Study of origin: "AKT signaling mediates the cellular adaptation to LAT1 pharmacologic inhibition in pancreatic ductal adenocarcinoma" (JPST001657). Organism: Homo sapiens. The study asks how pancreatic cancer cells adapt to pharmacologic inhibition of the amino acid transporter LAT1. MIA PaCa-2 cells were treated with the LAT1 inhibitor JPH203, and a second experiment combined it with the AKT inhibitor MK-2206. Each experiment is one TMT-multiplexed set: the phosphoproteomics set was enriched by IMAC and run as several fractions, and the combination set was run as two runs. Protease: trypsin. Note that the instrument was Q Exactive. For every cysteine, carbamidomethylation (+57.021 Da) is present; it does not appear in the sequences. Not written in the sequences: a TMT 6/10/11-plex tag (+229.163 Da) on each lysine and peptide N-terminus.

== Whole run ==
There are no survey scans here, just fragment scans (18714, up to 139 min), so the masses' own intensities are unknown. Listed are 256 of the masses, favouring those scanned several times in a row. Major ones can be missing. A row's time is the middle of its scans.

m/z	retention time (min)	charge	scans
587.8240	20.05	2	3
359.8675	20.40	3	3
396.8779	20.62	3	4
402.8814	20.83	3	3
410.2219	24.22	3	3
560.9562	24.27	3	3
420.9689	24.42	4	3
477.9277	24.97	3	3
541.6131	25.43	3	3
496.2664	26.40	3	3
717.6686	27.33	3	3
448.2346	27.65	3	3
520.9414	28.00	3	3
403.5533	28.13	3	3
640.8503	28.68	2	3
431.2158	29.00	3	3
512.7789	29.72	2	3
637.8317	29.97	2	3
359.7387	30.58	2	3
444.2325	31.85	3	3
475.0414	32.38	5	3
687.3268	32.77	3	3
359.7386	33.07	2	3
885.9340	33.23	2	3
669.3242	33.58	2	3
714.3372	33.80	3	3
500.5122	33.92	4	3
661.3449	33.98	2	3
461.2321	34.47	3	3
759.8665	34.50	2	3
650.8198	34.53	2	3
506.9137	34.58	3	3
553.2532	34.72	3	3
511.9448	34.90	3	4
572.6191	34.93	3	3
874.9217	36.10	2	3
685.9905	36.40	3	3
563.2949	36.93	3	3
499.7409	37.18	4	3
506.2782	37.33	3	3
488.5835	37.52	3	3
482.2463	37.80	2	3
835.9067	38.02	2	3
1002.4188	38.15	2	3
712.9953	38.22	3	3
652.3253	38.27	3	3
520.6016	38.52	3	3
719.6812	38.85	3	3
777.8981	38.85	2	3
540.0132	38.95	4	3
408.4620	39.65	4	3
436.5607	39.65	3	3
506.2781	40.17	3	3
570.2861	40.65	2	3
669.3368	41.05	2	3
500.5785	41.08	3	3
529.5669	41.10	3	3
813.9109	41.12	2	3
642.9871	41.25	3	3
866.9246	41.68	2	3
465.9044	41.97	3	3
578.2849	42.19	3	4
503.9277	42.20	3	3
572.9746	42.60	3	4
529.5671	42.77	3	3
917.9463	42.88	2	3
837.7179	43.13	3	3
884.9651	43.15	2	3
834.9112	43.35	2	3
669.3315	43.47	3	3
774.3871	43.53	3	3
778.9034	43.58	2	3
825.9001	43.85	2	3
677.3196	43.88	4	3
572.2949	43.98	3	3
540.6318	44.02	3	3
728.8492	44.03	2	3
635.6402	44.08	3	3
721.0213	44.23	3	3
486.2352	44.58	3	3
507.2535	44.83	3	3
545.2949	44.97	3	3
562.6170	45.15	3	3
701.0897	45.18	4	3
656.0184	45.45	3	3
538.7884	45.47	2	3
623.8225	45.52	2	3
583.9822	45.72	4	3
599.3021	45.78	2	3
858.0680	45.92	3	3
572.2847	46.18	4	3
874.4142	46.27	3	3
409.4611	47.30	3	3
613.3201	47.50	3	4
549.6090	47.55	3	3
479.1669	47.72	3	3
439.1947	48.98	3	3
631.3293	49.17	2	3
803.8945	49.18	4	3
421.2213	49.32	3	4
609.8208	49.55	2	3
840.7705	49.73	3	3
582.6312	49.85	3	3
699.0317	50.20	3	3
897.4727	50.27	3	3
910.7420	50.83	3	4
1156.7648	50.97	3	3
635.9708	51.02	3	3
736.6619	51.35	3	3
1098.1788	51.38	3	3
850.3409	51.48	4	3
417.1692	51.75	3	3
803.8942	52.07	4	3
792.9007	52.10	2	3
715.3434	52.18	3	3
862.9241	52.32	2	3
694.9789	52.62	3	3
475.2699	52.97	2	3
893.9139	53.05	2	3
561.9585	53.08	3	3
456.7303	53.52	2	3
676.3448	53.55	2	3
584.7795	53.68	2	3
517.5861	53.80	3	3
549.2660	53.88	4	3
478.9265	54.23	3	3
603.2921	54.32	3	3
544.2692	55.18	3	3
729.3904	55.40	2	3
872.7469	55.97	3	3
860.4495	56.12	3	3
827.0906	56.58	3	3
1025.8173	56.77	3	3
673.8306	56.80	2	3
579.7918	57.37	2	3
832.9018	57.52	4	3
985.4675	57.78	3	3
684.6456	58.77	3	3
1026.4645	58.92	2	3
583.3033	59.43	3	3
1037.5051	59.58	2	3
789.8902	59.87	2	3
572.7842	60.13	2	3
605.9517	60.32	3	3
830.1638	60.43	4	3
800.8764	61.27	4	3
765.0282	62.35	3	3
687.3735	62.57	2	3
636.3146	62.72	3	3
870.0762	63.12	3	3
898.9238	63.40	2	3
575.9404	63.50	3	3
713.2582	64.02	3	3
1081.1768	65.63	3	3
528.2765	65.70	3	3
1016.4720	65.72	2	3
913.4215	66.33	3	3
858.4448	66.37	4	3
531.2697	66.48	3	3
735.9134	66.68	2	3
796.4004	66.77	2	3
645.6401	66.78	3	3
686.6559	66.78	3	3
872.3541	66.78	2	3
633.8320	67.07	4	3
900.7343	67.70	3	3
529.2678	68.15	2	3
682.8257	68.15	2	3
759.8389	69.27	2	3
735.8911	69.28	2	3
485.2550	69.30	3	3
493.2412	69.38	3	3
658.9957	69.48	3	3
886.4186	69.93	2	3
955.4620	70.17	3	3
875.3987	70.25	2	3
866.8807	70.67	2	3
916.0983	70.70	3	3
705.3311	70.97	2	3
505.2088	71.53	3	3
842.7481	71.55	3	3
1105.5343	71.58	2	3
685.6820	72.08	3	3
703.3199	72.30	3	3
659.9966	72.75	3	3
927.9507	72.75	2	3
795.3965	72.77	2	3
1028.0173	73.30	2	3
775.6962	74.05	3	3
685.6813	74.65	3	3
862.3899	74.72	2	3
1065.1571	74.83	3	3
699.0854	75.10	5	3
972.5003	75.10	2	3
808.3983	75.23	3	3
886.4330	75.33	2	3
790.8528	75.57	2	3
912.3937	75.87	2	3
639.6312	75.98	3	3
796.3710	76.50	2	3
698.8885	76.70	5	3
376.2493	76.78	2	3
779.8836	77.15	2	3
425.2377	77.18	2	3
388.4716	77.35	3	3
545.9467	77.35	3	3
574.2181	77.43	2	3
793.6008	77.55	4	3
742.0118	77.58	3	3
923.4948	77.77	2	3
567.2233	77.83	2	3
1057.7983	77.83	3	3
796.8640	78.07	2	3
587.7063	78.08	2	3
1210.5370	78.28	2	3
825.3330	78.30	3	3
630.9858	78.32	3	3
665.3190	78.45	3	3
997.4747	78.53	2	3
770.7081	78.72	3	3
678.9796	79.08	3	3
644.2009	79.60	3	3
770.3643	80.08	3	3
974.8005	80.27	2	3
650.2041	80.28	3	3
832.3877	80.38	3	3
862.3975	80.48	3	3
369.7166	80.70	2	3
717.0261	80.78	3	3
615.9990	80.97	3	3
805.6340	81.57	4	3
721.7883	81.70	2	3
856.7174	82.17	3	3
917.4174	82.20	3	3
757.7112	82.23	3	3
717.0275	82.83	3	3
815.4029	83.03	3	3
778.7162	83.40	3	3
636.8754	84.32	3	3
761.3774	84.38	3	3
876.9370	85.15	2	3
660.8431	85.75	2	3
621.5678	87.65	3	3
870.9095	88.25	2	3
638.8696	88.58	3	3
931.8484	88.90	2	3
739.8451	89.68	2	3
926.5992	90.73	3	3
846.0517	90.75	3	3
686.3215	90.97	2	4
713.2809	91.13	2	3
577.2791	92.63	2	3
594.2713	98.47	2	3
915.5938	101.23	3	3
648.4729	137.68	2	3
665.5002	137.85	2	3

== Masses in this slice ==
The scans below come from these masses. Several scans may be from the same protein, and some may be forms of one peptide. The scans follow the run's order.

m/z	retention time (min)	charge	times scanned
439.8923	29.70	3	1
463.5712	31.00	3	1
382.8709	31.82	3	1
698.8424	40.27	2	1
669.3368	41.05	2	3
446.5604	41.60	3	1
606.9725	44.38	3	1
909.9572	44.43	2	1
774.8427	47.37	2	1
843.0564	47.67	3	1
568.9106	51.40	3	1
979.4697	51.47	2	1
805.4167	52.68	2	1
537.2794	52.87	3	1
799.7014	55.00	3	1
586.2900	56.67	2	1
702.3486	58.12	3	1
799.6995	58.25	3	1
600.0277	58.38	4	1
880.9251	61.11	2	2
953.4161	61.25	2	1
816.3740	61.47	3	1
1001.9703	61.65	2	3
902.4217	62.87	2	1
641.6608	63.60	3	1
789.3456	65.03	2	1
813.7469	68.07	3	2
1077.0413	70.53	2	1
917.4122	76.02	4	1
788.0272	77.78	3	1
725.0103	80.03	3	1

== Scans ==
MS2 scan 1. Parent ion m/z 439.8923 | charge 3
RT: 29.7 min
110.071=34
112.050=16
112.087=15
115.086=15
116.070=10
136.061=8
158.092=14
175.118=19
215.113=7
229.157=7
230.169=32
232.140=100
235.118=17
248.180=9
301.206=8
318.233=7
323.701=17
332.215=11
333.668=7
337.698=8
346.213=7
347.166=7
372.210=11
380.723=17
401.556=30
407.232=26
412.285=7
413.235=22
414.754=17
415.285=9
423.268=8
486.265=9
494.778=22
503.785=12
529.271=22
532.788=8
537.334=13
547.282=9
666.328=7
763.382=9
Assignments: y2+ (232.140), Imm-H (110.071), intact tag (230.169), parent-H3PO4+++ (407.232), y5-H3PO4+ (529.271), b7-H3PO4++ (494.778), y1+ (175.118), b5-H3PO4++ (380.723), int. PH (235.118), Imm-R-NH3 (112.087), y1-NH3+ (158.092), b3-NH3+ (537.334), y7-H3PO4+ (763.382), b1+ (301.206), b4-NH3++ (337.698), y2-NH3+ (215.113), y6-H3PO4++ (333.668), y6-H3PO4+ (666.328), b4++ (346.213), b2++ (229.157), y3+ (347.166)
Rank 1: ARPHS[+79.9663]IDGR [near certain, 99%]

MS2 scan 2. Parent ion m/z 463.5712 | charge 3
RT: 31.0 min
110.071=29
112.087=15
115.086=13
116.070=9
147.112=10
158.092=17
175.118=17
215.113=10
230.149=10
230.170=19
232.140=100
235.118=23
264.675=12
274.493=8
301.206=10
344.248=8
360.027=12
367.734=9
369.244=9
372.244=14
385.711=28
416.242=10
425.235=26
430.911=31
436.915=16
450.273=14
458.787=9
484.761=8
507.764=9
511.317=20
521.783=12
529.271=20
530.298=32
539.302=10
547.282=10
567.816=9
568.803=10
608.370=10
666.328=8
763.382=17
Compared with scan 1, the neutral mass is about 71.04 Da heavier. The peaks in common include scan 1's b1+, y1+ and y2+. Moved by the same mass, divided by the ion's charge: that scan's b2++ to 264.675 (b3++ here).
Assignments: y2+ (232.140), b8-H3PO4++ (530.298), parent-H3PO4+++ (430.911), Imm-H (110.071), int. PH (235.118), b3-NH3+ (511.317), y5-H3PO4+ (529.271), intact tag (230.170), y7-H3PO4+ (763.382), y1+ (175.118), y1-NH3+ (158.092), Imm-R-NH3 (112.087), b2+ (372.244), b3++ (264.675), b1+ (301.206), y2-NH3+ (215.113), b4-NH3+ (608.370), b6-H3PO4++ (416.242), y6-H3PO4+ (666.328), a2+ (344.248)
Rank 1: AARPHS[+79.9663]IDGR [near certain, 99%]

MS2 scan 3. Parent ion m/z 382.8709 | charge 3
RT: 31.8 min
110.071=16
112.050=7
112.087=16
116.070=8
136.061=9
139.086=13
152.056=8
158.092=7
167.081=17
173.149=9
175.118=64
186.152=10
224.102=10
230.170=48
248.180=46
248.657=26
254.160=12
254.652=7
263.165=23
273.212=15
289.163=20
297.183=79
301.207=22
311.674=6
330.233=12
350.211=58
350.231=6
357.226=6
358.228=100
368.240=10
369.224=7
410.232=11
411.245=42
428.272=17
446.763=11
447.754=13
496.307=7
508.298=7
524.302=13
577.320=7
Assignments: b2+ (358.228), y1+ (175.118), parent-H3PO4+++ (350.211), intact tag (230.170), y3-NH3+ (411.245), y4++ (263.165), b1+ (301.207), y3+ (428.272), Imm-R-NH3 (112.087), a1+ (273.212), b4-H3PO4+ (524.302), int. PR (254.160), a2+ (330.233), y1-NH3+ (158.092), y4-NH3+ (508.298), y4-NH3++ (254.652)
Rank 1: AGPS[+79.9663]PPRR [near certain, 99%]

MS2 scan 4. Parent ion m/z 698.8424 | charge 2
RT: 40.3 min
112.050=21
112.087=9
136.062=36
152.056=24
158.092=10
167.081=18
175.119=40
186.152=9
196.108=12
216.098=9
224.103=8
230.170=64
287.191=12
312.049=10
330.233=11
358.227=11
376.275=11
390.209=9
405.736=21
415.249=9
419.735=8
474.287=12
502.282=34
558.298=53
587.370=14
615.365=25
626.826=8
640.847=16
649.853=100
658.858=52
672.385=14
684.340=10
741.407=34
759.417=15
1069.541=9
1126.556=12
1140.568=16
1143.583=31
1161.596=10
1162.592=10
Assignments: parent-H3PO4++ (649.853), intact tag (230.170), y5+ (558.298), y1+ (175.119), b7-H3PO4+ (741.407), b4+ (502.282), b5+ (615.365), b6+ (672.385), a5+ (587.370), b1+ (287.191), a4+ (474.287), a2+ (330.233), b2+ (358.227), y1-NH3+ (158.092), y7-H3PO4+ (684.340), Imm-R-NH3 (112.087), b3+ (415.249), y3+ (390.209), int. SQ (216.098)
Rank 1: GAGSLGS[+79.9663]PASQR [near certain, 99%]

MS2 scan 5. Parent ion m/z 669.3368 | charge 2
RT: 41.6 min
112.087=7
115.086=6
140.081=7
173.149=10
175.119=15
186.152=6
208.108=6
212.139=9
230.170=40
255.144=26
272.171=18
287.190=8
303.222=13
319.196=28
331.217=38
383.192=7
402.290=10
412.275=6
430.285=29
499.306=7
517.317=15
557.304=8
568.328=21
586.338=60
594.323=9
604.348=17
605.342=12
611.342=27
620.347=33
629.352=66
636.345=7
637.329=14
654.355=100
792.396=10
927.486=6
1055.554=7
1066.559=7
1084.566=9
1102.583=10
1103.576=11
Assignments: y6+ (654.355), b4-H3PO4+ (586.338), intact tag (230.170), b1+ (331.217), parent-H3PO4++ (620.347), b2+ (430.285), y2-NH3+ (255.144), y2+ (272.171), b3+ (517.317), y1+ (175.119), y6-NH3+ (637.329), a1+ (303.222), a2+ (402.290), y5+ (557.304), b3-H2O+ (499.306), y6-H2O+ (636.345), int. PPTS (383.192), Imm-R-NH3 (112.087), b2-H2O+ (412.275)
Rank 1: TVSS[+79.9663]PPTSPR [very likely, 95%]

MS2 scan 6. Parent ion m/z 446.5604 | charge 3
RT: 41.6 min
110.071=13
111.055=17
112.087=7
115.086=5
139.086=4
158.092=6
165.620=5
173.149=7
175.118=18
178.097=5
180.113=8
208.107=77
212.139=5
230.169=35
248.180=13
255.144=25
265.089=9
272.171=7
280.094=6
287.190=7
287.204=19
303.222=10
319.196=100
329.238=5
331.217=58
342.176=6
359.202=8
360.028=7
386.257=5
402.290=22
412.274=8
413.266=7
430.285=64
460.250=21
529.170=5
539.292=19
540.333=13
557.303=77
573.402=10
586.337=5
The same neutral mass as scan 5, at another charge and at about the same time. The peaks in common include scan 5's b1+, b2+, y1+, y2+ and y5+.
Assignments: y5+ (557.303), b2+ (430.285), b1+ (331.217), intact tag (230.169), y2-NH3+ (255.144), a2+ (402.290), y4+ (460.250), y5-H2O+ (539.292), y1+ (175.118), a1+ (303.222), b2-H2O+ (412.274), y3+ (359.202), y2+ (272.171), Imm-R-NH3 (112.087), y3-NH3+ (342.176), y1-NH3+ (158.092), b4-H3PO4+ (586.337)
Rank 1: TVSS[+79.9663]PPTSPR [very likely, 95%]; or TVS[+79.9663]SPPTSPR [long shot, 5%]
Localization is not certain.

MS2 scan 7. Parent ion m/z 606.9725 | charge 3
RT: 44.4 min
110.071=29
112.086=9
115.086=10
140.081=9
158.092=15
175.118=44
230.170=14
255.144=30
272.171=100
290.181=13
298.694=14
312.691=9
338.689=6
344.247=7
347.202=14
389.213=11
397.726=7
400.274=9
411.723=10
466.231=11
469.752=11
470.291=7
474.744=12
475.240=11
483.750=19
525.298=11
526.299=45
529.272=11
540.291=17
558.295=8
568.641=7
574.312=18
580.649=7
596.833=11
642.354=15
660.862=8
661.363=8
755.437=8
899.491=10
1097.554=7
Assignments: y2+ (272.171), y1+ (175.118), y2-NH3+ (255.144), Imm-H (110.071), b7-H3PO4++ (483.750), parent-H3PO4+++ (574.312), b8-H3PO4++ (540.291), y5+ (642.354), y1-NH3+ (158.092), b4-H3PO4++ (347.202), intact tag (230.170), y4+ (529.272), b9-H3PO4++ (596.833), b5-H3PO4++ (411.723), y8+ (899.491), Imm-R-NH3 (112.086), b3++ (312.691), b10-H3PO4++ M+1 (661.363), y6+ (755.437), b10-H3PO4++ (660.862), y10-H3PO4+ (1097.554), b2-NH3+ (470.291)
Rank 1: RTHS[+79.9663]EGSLLQEPR [near certain, 99%]

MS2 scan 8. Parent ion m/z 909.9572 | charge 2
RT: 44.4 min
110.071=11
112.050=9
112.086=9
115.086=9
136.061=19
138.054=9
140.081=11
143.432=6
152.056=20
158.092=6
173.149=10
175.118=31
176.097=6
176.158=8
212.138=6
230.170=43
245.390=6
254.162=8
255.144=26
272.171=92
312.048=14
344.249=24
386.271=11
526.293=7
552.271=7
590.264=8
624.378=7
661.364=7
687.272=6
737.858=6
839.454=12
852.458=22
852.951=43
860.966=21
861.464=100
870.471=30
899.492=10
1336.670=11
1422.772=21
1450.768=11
Same neutral mass as scan 7, in a different charge state and at about the same time. The peaks in common include scan 7's y1+, y2+ and y8+.
Assignments: y2+ (272.171), intact tag (230.170), y1+ (175.118), y2-NH3+ (255.144), parent-H3PO4++ (860.966), Imm-H (110.071), b1+ (386.271), y8+ (899.492), Imm-R-NH3 (112.086), y2-H2O+ (254.162), b3+ (624.378), y1-NH3+ (158.092)
Rank 1: RTHS[+79.9663]EGSLLQEPR [likely, 80%]; or RT[+79.9663]HSEGSLLQEPR [long shot, 5%]
Localization is not certain.

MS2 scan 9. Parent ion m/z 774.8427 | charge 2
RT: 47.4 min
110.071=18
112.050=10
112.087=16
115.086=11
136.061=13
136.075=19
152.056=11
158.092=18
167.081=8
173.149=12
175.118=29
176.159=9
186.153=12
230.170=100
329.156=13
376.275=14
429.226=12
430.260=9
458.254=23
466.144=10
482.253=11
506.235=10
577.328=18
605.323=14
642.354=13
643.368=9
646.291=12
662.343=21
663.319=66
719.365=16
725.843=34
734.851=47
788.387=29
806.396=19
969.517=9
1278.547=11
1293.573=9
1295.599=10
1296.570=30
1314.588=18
Assignments: intact tag (230.170), y7+ (663.319), b7-H3PO4+ (788.387), y1+ (175.118), b3+ (458.254), b5+ (662.343), Imm-Y (136.075), y1-NH3+ (158.092), a4+ (577.328), b6+ (719.365), Imm-R-NH3 (112.087), b4+ (605.323), y4-NH3+ (329.156), y7-NH3+ (646.291), a3+ (430.260)
Rank 1: GGNFGGS[+79.9663]PGYGGGR [very likely, 90%]

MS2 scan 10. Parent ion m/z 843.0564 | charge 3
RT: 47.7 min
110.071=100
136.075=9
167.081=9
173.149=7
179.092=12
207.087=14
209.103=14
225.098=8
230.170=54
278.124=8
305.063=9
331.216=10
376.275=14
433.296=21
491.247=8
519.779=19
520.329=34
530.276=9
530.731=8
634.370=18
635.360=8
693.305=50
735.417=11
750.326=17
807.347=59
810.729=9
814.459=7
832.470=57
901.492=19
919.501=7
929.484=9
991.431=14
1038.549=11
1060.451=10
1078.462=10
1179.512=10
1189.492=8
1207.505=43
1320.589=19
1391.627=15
Assignments: Imm-H (110.071), b6+ (807.347), y6+ (832.470), intact tag (230.170), b4+ (693.305), b10+ (1207.505), y3+ (520.329), y2+ (433.296), y7-H3PO4+ (901.492), b11+ (1320.589), y8-H3PO4++ (519.779), y4+ (634.370), b5+ (750.326), b12+ (1391.627), b8+ (991.431), y1+ (376.275), int. AH (209.103), y5+ (735.417), y8-H3PO4+ (1038.549), b9-H2O+ (1060.451), b9+ (1078.462), a10+ (1179.512), b1+ (331.216), int. HS[+79.9663] (305.063), b2+ (491.247), b10-H2O+ (1189.492), y6-H2O+ (814.459)
Rank 1: TCSDGGPSSELAHS[+79.9663]PTNSGK [near certain, 99%]

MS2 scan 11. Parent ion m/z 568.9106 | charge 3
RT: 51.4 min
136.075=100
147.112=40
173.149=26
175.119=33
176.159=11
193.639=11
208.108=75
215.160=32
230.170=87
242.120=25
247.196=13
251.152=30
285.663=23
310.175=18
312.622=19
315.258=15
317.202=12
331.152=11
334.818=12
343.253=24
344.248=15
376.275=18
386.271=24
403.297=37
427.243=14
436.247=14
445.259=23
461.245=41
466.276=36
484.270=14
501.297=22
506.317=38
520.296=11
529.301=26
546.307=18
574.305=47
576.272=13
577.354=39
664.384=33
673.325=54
Assignments: no ion series assigned
Rank 1: no confident match

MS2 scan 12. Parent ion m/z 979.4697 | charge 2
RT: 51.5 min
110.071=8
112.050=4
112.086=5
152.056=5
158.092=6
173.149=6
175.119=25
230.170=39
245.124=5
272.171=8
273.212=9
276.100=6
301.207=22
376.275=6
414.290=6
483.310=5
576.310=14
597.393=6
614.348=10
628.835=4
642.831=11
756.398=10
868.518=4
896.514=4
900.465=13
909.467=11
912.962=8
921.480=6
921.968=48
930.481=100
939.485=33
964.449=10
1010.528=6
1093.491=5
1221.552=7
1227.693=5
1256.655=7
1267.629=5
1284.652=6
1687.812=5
Assignments: parent-H3PO4++ (930.481), intact tag (230.170), y1+ (175.119), b1+ (301.207), y5+ (576.310), b9-H3PO4++ (642.831), y8+ (964.449), b11-H3PO4++ (756.398), a1+ (273.212), y10+ (1221.552), b2+ (414.290), b9-H3PO4+ (1284.652), y1-NH3+ (158.092), y2-NH3+ (245.124), b3-H3PO4+ (483.310), y9+ (1093.491), Imm-R-NH3 (112.086), b6-H3PO4+ (896.514)
Rank 1: ALS[+79.9663]RQEMQEVQSSR [near certain, 99%]

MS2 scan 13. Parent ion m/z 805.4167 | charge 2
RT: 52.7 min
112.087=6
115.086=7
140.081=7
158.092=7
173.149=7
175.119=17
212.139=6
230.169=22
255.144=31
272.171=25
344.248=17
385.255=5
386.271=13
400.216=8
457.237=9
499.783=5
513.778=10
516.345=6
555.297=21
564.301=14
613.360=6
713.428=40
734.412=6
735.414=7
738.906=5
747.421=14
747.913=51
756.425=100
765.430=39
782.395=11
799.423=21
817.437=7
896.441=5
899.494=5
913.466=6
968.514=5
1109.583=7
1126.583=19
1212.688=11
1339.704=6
Assignments: parent-H3PO4++ (756.425), y6+ (713.428), y2-NH3+ (255.144), y2+ (272.171), intact tag (230.169), b6-H3PO4+ (799.423), y11-H3PO4+ (1126.583), y1+ (175.119), b9-H3PO4++ (564.301), b1+ (386.271), b8-H3PO4++ (513.778), b7-H3PO4++ (457.237), b6-H3PO4++ (400.216), y1-NH3+ (158.092), b7-H3PO4+ (913.466), Imm-R-NH3 (112.087), b4-H3PO4+ (613.360), a3+ (516.345), y9-H3PO4+ (968.514), y8+ (899.494), y3+ (385.255)
Rank 1: RSAS[+79.9663]ADNLTLPR [very likely, 95%]

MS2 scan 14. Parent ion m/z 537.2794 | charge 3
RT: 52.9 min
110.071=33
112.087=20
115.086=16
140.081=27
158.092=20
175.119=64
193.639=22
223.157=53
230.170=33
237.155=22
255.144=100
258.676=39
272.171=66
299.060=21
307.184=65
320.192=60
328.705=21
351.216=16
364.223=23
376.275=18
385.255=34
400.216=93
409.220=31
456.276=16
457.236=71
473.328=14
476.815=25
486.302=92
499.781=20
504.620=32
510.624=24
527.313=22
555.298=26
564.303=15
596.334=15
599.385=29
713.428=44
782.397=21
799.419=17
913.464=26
The same neutral mass as scan 13, in a different charge state and at about the same time. Shared peaks include scan 13's y1+, y2+, y3+ and y6+.
Assignments: y2-NH3+ (255.144), b6-H3PO4++ (400.216), y4+ (486.302), b7-H3PO4++ (457.236), y2+ (272.171), b4-H3PO4++ (307.184), y1+ (175.119), y6+ (713.428), y3+ (385.255), intact tag (230.170), parent-H3PO4+++ (504.620), y5+ (599.385), b7-H3PO4+ (913.464), b3-NH3+ (527.313), b1++ (193.639), b2++ (237.155), Imm-R-NH3 (112.087), y1-NH3+ (158.092), b6-H3PO4+ (799.419), b2-NH3+ (456.276), b9-H3PO4++ (564.303)
Rank 1: RSAS[+79.9663]ADNLTLPR [near certain, 98%]

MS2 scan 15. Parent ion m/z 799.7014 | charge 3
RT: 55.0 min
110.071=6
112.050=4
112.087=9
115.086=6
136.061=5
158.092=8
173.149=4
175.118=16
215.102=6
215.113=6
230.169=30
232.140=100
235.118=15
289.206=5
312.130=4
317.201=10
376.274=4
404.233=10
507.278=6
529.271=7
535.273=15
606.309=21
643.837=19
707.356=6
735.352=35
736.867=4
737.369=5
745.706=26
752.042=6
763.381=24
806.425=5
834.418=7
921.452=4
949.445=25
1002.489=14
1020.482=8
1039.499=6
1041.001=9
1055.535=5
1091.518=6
Assignments: y2+ (232.140), b5+ (735.352), intact tag (230.169), b7+ (949.445), y7-H3PO4+ (763.381), b4+ (606.309), y1+ (175.118), int. PH (235.118), b3+ (535.273), b1+ (317.201), b2+ (404.233), Imm-R-NH3 (112.087), y1-NH3+ (158.092), b8+ (1020.482), b6+ (834.418), y5-H3PO4+ (529.271), a5+ (707.356), Imm-H (110.071), int. VD (215.102), a3+ (507.278), b9+ (1091.518), y2-NH3+ (215.113), a1+ (289.206), a6+ (806.425), a7+ (921.452)
Rank 1: SSMAEVDAAM[+15.9949]AARPHS[+79.9663]IDGR [near certain, 99%]

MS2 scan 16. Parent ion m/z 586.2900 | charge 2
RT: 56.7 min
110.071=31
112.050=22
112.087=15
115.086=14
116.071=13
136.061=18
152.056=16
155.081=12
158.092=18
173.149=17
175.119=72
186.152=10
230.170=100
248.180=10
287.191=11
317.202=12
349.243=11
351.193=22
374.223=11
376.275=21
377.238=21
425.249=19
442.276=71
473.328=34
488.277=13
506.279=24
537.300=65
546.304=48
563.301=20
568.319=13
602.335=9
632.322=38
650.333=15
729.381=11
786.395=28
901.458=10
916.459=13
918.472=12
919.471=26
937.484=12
Assignments: intact tag (230.170), y1+ (175.119), y4+ (442.276), parent-H3PO4++ (537.300), b4-H3PO4+ (632.322), b6-H3PO4+ (786.395), b2+ (506.279), b1+ (377.238), b3+ (563.301), y4-NH3+ (425.249), y1-NH3+ (158.092), Imm-R-NH3 (112.087), y6-H3PO4+ (568.319), int. PG (155.081), b5-H3PO4+ (729.381), a1+ (349.243)
Rank 1: FEGS[+79.9663]PGLR [near certain, 99%]

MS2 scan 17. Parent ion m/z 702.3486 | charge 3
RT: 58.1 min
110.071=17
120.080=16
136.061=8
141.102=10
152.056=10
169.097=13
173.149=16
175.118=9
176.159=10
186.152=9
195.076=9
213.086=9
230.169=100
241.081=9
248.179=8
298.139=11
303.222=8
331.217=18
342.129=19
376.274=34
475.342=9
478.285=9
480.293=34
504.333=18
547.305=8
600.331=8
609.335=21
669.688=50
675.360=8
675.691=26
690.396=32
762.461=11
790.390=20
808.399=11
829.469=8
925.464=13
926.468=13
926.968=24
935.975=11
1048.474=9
Assignments: intact tag (230.169), parent-H3PO4+++ (669.688), y6++ (480.293), y1+ (376.274), y4+ (690.396), y8++ (609.335), b5-H3PO4+ (790.390), b1+ (331.217), y2+ (504.333), Imm-F (120.080), b7-H3PO4+ (1048.474), b2+ (478.285), b3-H3PO4+ (547.305), a1+ (303.222), y8-H2O++ (600.331), y5-NH3+ (829.469), b4-H3PO4+ (675.360)
Rank 1: TFS[+79.9663]QDEELRGEQK [near certain, 99%]

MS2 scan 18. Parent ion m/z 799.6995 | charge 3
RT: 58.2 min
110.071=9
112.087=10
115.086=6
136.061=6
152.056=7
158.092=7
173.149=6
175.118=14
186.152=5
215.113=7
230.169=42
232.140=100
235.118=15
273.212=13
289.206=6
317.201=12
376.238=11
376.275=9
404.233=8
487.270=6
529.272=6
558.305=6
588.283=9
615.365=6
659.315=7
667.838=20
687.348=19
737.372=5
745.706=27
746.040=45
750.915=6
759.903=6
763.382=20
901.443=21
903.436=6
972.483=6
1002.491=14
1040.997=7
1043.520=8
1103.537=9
The same precursor as scan 15, but 3 min later. A modification may sit on another residue here, which would move the fragments between the two sites. The peaks in common include scan 15's b1+, b2+, y1+ and y2+.
Assignments: y2+ (232.140), intact tag (230.169), b7-CH4SO+ (901.443), y7-H3PO4+ (763.382), y13-H3PO4++ (667.838), b5-CH4SO+ (687.348), y1+ (175.118), b1+ (317.201), a2+ (376.238), Imm-R-NH3 (112.087), Imm-H (110.071), b9-CH4SO+ (1043.520), b2+ (404.233), y1-NH3+ (158.092), y2-NH3+ (215.113), b3-CH4SO+ (487.270), b4-CH4SO+ (558.305), a1+ (289.206), y5-H3PO4+ (529.272), b8-CH4SO+ (972.483)
Rank 1: SSM[+15.9949]AEVDAAMAARPHS[+79.9663]IDGR [very likely, 90%]

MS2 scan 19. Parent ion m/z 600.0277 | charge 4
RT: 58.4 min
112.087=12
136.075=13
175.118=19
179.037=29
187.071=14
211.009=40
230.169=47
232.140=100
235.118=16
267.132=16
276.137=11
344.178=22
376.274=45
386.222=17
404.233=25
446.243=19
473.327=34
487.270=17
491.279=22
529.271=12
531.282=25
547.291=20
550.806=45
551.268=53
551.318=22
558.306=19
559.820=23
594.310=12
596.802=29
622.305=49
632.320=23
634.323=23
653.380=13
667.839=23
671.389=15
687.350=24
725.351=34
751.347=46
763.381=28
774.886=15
Same neutral mass as scan 15, in a different charge state, but 3 min later. A modification may sit on another residue here, which would move the fragments between the two sites. The peaks in common include that scan's b2+, y1+ and y2+.
Assignments: y2+ (232.140), b3+ (551.268), b4+ (622.305), intact tag (230.169), b5+ (751.347), y14-H3PO4++ (725.351), y11-H3PO4++ (596.802), y7-H3PO4+ (763.381), b2+ (404.233), y10-H3PO4++ (531.282), b5-CH4SO+ (687.350), y12-H3PO4++ (632.320), y13-H3PO4++ (667.839), b4-CH4SO+ (558.306), y1+ (175.118), b3-CH4SO+ (487.270), b2-H2O+ (386.222), int. PH (235.118), y15-H3PO4++ (774.886), int. DA (187.071), Imm-R-NH3 (112.087), a4+ (594.310), y5-H3PO4+ (529.271)
Rank 1: SSM[+15.9949]AEVDAAMAARPHS[+79.9663]IDGR [near certain, 99%]

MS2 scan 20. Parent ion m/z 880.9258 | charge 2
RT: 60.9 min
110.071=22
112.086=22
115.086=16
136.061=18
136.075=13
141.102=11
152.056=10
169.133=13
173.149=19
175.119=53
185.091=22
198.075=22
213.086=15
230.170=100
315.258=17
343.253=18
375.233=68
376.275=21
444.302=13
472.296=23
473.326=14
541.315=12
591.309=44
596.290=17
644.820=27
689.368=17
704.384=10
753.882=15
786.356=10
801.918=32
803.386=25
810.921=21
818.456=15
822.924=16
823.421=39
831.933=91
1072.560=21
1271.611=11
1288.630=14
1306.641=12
Assignments: intact tag (230.170), parent-H3PO4++ (831.933), y3+ (375.233), y1+ (175.119), y5+ (591.309), b9-H3PO4++ (644.820), y7+ (803.386), b2+ (472.296), int. PD-CO (185.091), Imm-R-NH3 (112.086), b7-H3PO4+ (1072.560), b1+ (343.253), a1+ (315.258), y10-H3PO4++ (596.290), int. PD (213.086), b9-H3PO4+ (1288.630), a2+ (444.302), Imm-Y (136.075), b3-H3PO4+ (541.315), b4-H3PO4+ (704.384), y7-NH3+ (786.356)
Rank 1: LES[+79.9663]YRPDTDLSR [near certain, 99%]

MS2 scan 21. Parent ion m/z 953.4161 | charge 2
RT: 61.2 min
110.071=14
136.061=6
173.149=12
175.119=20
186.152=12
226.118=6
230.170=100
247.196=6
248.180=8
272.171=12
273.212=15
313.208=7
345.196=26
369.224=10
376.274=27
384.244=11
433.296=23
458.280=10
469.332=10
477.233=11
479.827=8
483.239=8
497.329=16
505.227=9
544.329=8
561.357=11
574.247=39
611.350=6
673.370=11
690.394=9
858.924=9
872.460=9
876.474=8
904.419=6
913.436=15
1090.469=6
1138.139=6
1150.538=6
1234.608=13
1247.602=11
Assignments: intact tag (230.170), b3-H3PO4+ (574.247), y1+ (376.274), b1+ (345.196), y2+ (433.296), y8+ (1234.608), y3+ (561.357), a2+ (477.233), y4-NH3+ (673.370), b2+ (505.227), y4+ (690.394), y5+ (876.474), y3-NH3+ (544.329), parent-H3PO4++ (904.419)
Rank 1: DCS[+79.9663]PTCWEQGK [near certain, 99%]

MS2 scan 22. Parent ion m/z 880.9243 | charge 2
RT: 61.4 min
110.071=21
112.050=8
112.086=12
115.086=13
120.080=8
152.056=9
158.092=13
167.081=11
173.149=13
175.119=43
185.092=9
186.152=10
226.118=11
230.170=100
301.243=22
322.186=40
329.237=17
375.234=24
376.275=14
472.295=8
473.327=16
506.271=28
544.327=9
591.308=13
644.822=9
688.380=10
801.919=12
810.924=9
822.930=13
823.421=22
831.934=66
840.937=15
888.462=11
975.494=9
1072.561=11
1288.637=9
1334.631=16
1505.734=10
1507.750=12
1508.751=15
Assignments: intact tag (230.170), parent-H3PO4++ (831.934), y1+ (175.119), y2+ (322.186), y4+ (506.271), a1+ (301.243), b1+ (329.237), y1-NH3+ (158.092), Imm-R-NH3 (112.086), b7+ (888.462), int. PS-H2O (167.081), b5+ (688.380), b3+ (544.327), int. PS (185.092), b8+ (975.494), Imm-F (120.080)
Rank 1: VSQGSAESLS[+79.9663]PSFR [very likely, 90%]; or VSQGSAES[+79.9663]LSPSFR [long shot, 10%]
Localization is not certain.

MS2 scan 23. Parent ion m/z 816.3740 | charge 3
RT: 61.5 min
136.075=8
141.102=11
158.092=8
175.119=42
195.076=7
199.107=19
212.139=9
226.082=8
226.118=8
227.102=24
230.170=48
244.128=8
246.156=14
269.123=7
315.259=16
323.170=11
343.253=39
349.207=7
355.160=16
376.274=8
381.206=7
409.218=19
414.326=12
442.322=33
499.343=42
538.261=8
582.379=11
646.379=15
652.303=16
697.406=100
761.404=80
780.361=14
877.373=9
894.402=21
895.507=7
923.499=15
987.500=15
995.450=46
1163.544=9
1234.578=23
Assignments: b5-CH4SO+ (697.406), b5+ (761.404), intact tag (230.170), y8+ (995.450), b3+ (499.343), y1+ (175.119), b1+ (343.253), b2+ (442.322), int. PE (227.102), y11-H3PO4+ (1234.578), y7+ (894.402), int. PE-CO (199.107), y3+ (409.218), int. PEQ (355.160), y5+ (652.303), a1+ (315.259), b4+ (646.379), b7+ (987.500), b7-CH4SO+ (923.499), y6+ (780.361), y2+ (246.156), a2+ (414.326), b4-CH4SO+ (582.379), y7-NH3+ (877.373), y10-H3PO4+ (1163.544), Imm-Y (136.075), y1-NH3+ (158.092), y4+ (538.261)
Rank 1: LVGM[+15.9949]DPEQAS[+79.9663]VTNQNEYAR [near certain, 98%]

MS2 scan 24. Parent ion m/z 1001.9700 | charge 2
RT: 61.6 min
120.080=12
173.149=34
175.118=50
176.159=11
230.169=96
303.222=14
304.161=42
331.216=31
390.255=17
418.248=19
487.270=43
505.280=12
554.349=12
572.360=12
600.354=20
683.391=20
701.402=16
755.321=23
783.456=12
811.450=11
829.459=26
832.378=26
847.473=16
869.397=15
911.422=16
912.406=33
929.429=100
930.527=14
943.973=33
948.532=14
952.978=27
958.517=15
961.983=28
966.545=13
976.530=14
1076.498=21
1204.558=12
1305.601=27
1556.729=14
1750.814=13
Assignments: y8+ (929.429), intact tag (230.169), y1+ (175.118), b3-H3PO4+ (487.270), y2+ (304.161), y8-NH3+ (912.406), b1+ (331.216), y11+ (1305.601), parent-H3PO4++ (952.978), y7+ (832.378), b6-H3PO4+ (829.459), y9+ (1076.498), b4-H3PO4+ (600.354), b2+ (418.248), a2+ (390.255), b5-H3PO4+ (701.402), y8-H2O+ (911.422), b7-H3PO4+ (976.530), a1+ (303.222), Imm-F (120.080), y10+ (1204.558)
Rank 1: TSS[+79.9663]LTQFPPSQSEER [likely, 65%]; or TSSLT[+79.9663]QFPPSQSEER [long shot, 30%]
Localization is not certain.

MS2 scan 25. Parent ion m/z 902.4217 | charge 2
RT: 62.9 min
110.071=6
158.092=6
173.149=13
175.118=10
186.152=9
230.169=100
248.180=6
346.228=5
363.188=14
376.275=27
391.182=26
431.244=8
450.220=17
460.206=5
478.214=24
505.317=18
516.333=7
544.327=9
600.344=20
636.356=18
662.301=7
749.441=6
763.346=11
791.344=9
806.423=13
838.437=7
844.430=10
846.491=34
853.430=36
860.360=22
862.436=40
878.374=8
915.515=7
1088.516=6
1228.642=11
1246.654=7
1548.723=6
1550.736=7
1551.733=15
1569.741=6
Assignments: intact tag (230.169), y5+ (846.491), y1+ (376.275), y3+ (636.356), y2+ (505.317), y9-H2O+ (1228.642), y9+ (1246.654), y6-H2O+ (915.515), y4+ (749.441)
Rank 1: CS[+79.9663]PSESPLMEK isolated at M+1 [very likely, 90%]

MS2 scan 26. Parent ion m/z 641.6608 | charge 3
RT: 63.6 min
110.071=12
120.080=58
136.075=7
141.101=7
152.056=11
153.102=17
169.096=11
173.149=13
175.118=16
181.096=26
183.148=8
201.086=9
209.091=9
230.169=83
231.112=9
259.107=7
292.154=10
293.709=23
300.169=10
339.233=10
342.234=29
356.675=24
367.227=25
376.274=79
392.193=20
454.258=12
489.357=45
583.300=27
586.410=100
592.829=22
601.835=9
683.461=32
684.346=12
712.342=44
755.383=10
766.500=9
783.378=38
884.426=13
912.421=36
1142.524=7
Assignments: y3+ (586.410), intact tag (230.169), y1+ (376.274), Imm-F (120.080), y2+ (489.357), b4+ (712.342), b5+ (783.378), b6+ (912.421), y4+ (683.461), y4++ (342.234), b3+ (583.300), b1+ (367.227), b4++ (356.675), y3++ (293.709), b5++ (392.193), a6+ (884.426), b2+ (454.258), Imm-H (110.071), a4+ (684.346), b3++ (292.154), a1+ (339.233), a5+ (755.383), y5-H3PO4+ (766.500), int. EA (201.086), b8-H3PO4+ (1142.524)
Rank 1: HSEEAEFT[+79.9663]PPLK [near certain, 99%]

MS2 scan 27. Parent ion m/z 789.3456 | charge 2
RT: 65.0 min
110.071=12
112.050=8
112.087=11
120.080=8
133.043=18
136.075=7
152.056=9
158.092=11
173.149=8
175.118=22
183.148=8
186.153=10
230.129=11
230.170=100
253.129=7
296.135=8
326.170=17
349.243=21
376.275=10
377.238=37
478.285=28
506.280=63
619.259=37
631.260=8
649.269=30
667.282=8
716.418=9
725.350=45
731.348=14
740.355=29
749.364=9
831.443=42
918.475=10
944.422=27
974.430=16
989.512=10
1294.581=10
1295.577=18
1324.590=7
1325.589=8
Assignments: intact tag (230.170), b2+ (506.280), b5+ (831.443), b1+ (377.238), y6-H3PO4+ (649.269), parent-H3PO4++ (740.355), a2+ (478.285), y1+ (175.118), a1+ (349.243), Imm-C(cam) (133.043), int. PLD (326.170), y9-H3PO4+ (974.430), Imm-R-NH3 (112.087), y1-NH3+ (158.092), b7+ (989.512), b6+ (918.475), b4+ (716.418), Imm-F (120.080)
Rank 1: FEPLDSACSS[+79.9663]R [toss-up, 55%]; or FEPLDSACS[+79.9663]SR [toss-up, 40%]
Localization is not certain.

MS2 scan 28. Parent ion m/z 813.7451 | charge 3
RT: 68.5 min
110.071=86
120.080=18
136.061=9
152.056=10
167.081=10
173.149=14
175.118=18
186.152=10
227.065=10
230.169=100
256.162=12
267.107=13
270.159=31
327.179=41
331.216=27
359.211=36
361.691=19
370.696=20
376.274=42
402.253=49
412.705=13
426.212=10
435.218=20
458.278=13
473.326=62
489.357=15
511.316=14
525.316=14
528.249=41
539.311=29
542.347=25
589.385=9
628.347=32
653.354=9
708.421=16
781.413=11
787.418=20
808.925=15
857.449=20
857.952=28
Assignments: intact tag (230.169), y1+ (376.274), b1+ (359.211), b4-H3PO4+ (628.347), y12++ M+1 (857.952), a1+ (331.216), y12++ (857.449), Imm-F (120.080), y11++ (808.925), y2+ (489.357), y6++ (525.316), b2+ (458.278)
Rank 1: EVTS[+79.9663]PPPEEDRFQELK [likely, 70%]; or EVT[+79.9663]SPPPEEDRFQELK [long shot, 15%]
Localization is not certain.

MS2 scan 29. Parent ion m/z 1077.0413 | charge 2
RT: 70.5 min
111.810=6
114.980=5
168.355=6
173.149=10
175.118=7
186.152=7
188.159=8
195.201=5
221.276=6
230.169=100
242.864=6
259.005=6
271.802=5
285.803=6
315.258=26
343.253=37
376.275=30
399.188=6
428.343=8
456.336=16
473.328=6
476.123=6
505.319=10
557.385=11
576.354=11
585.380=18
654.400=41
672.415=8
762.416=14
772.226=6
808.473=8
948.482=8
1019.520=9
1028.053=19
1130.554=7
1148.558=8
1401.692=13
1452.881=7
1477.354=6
Assignments: intact tag (230.169), b4-H3PO4+ (654.400), b1+ (343.253), y1+ (376.275), a1+ (315.258), parent-H3PO4++ (1028.053), b3+ (585.380), b2+ (456.336), y5+ (762.416), y12+ (1401.692), a3+ (557.385), y3+ (576.354), y2+ (505.319), y8+ (1019.520), y9+ (1148.558), y7+ (948.482), a2+ (428.343), b6-H3PO4+ (808.473), y9-H2O+ (1130.554)
Rank 1: LLES[+79.9663]PGVEAGEGEAEK [near certain, 99%]

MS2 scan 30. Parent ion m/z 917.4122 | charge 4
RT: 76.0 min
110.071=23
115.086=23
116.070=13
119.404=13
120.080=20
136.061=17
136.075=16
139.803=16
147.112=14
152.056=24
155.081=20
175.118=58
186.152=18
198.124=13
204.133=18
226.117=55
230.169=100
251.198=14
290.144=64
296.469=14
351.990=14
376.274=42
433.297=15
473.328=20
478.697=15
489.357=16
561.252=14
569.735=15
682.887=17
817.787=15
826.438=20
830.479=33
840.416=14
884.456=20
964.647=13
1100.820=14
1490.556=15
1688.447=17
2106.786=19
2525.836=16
Assignments: no ion series assigned
Rank 1: unidentified

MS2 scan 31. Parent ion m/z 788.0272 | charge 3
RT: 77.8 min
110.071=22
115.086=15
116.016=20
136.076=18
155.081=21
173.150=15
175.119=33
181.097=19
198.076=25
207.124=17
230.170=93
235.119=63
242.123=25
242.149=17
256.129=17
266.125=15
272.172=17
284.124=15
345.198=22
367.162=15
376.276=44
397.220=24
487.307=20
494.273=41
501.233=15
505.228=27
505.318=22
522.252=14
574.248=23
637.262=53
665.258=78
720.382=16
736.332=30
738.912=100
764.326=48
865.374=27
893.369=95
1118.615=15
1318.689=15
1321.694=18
Assignments: b5+ (893.369), intact tag (230.170), b3+ (665.258), a3+ (637.262), b4+ (764.326), y4+ (494.273), a4+ (736.332), b2+ (505.228), a5+ (865.374), y3+ (397.220), Imm-H (110.071), b1+ (345.198), y2-H2O+ (242.149), int. PGT (256.129), int. EPG (284.124)
Rank 1: DCCVEPGTELS[+79.9663]PTLPHQL [toss-up, 60%]; or DCCVEPGTELSPT[+79.9663]LPHQL [long shot, 20%]; or DCCVEPGT[+79.9663]ELSPTLPHQL [long shot, 10%]
Localization is not certain.

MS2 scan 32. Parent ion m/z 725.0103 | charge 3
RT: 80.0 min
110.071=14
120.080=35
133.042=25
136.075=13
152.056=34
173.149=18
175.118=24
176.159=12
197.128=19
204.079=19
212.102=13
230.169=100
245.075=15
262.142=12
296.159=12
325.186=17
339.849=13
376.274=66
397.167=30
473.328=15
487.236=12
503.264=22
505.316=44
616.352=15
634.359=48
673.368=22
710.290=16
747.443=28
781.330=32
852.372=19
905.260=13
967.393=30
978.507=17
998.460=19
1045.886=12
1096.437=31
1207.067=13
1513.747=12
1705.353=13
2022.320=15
Assignments: intact tag (230.169), y1+ (376.274), y3+ (634.359), y2+ (505.316), b5+ (781.330), b8+ (1096.437), b1+ (397.167), b7+ (967.393), y4+ (747.443), Imm-C(cam) (133.042), b6+ (852.372), b8-H3PO4+ (998.460), y6+ (978.507), b4+ (710.290), int. DE (245.075), y3-H2O+ (616.352)
Rank 1: S[+79.9663]PSEAADEVCALEEK [very likely, 95%]

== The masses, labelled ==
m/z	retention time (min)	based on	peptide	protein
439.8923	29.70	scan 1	ARPHS[+79.9663]IDGR	HNRNPA2B1
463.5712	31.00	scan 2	AARPHS[+79.9663]IDGR	HNRNPA2B1
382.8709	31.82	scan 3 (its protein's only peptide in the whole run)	AGPS[+79.9663]PPRR	ARAP3 (rests on one peptide)
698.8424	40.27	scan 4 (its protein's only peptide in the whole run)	GAGSLGS[+79.9663]PASQR	LIMK1 (rests on one peptide)
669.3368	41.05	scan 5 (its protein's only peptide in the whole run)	TVSS[+79.9663]PPTSPR	SRP72 (rests on one peptide)
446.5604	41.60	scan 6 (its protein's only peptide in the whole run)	TVSS[+79.9663]PPTSPR (site uncertain)	SRP72 (rests on one peptide)
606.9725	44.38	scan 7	RTHS[+79.9663]EGSLLQEPR	RGS3
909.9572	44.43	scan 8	RTHS[+79.9663]EGSLLQEPR (site uncertain)	RGS3
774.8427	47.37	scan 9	GGNFGGS[+79.9663]PGYGGGR	HNRNPA2B1
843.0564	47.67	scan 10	TCSDGGPSSELAHS[+79.9663]PTNSGK	PRAG1
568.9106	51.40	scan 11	unknown	-
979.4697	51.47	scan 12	ALS[+79.9663]RQEMQEVQSSR	HNRNPA2B1
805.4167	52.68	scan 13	RSAS[+79.9663]ADNLTLPR	CCNY
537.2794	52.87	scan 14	RSAS[+79.9663]ADNLTLPR	CCNY
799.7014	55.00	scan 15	SSMAEVDAAM[+15.9949]AARPHS[+79.9663]IDGR	HNRNPA2B1
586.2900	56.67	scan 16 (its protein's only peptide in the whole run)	FEGS[+79.9663]PGLR	PCF11 (rests on one peptide)
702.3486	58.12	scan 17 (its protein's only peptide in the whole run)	TFS[+79.9663]QDEELRGEQK	ZNF594 (rests on one peptide)
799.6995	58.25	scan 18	SSM[+15.9949]AEVDAAMAARPHS[+79.9663]IDGR	HNRNPA2B1
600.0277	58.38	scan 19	SSM[+15.9949]AEVDAAMAARPHS[+79.9663]IDGR	HNRNPA2B1
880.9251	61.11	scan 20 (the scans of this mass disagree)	LES[+79.9663]YRPDTDLSR	CCNY
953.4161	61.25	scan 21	DCS[+79.9663]PTCWEQGK	PRAG1
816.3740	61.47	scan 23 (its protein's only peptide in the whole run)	LVGM[+15.9949]DPEQAS[+79.9663]VTNQNEYAR	ZDHHC20 (rests on one peptide)
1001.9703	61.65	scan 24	TSS[+79.9663]LTQFPPSQSEER (site uncertain)	RANBP3
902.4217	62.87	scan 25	CS[+79.9663]PSESPLMEK isolated at M+1	-
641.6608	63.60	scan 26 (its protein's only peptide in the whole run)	HSEEAEFT[+79.9663]PPLK	POLR1F (rests on one peptide)
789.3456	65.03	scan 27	FEPLDSACSS[+79.9663]R (site uncertain)	HPS5
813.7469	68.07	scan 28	EVTS[+79.9663]PPPEEDRFQELK (site uncertain)	HPS5
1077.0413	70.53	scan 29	LLES[+79.9663]PGVEAGEGEAEK	PPP1R18
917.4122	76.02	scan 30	unknown	-
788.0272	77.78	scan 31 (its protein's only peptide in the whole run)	DCCVEPGTELS[+79.9663]PTLPHQL (site uncertain)	CAMK1 (rests on one peptide)
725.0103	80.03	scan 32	S[+79.9663]PSEAADEVCALEEK	RANBP3

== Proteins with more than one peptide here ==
- Scans 1, 2, 9, 12, 15, 18 and 19: 5 peptides of Heterogeneous nuclear ribonucleoproteins A2/B1 (HNRNPA2B1, P22626). These scans cover residues 70-89, 187-200 and 253-266 of its 353 residues.
- Scans 10, 21 and 22: 3 peptides of Inactive tyrosine-protein kinase PRAG1 (PRAG1, Q86YV5). These scans cover residues 283-293, 736-749 and 769-788 of its 1406 residues.
- Scans 13, 14 and 20: 2 peptides of Cyclin-Y (CCNY, Q8ND76). These scans cover residues 23-34 and 323-334 of its 341 residues.
- Scans 24 and 32: 2 peptides of Ran-binding protein 3 (RANBP3, Q9H6Z4). These scans cover residues 124-138 and 219-233 of its 567 residues.
- Scans 27 and 28: 2 peptides of BLOC-2 complex member HPS5 (HPS5, Q9UPZ3). These scans cover residues 424-434 and 599-614 of its 1129 residues.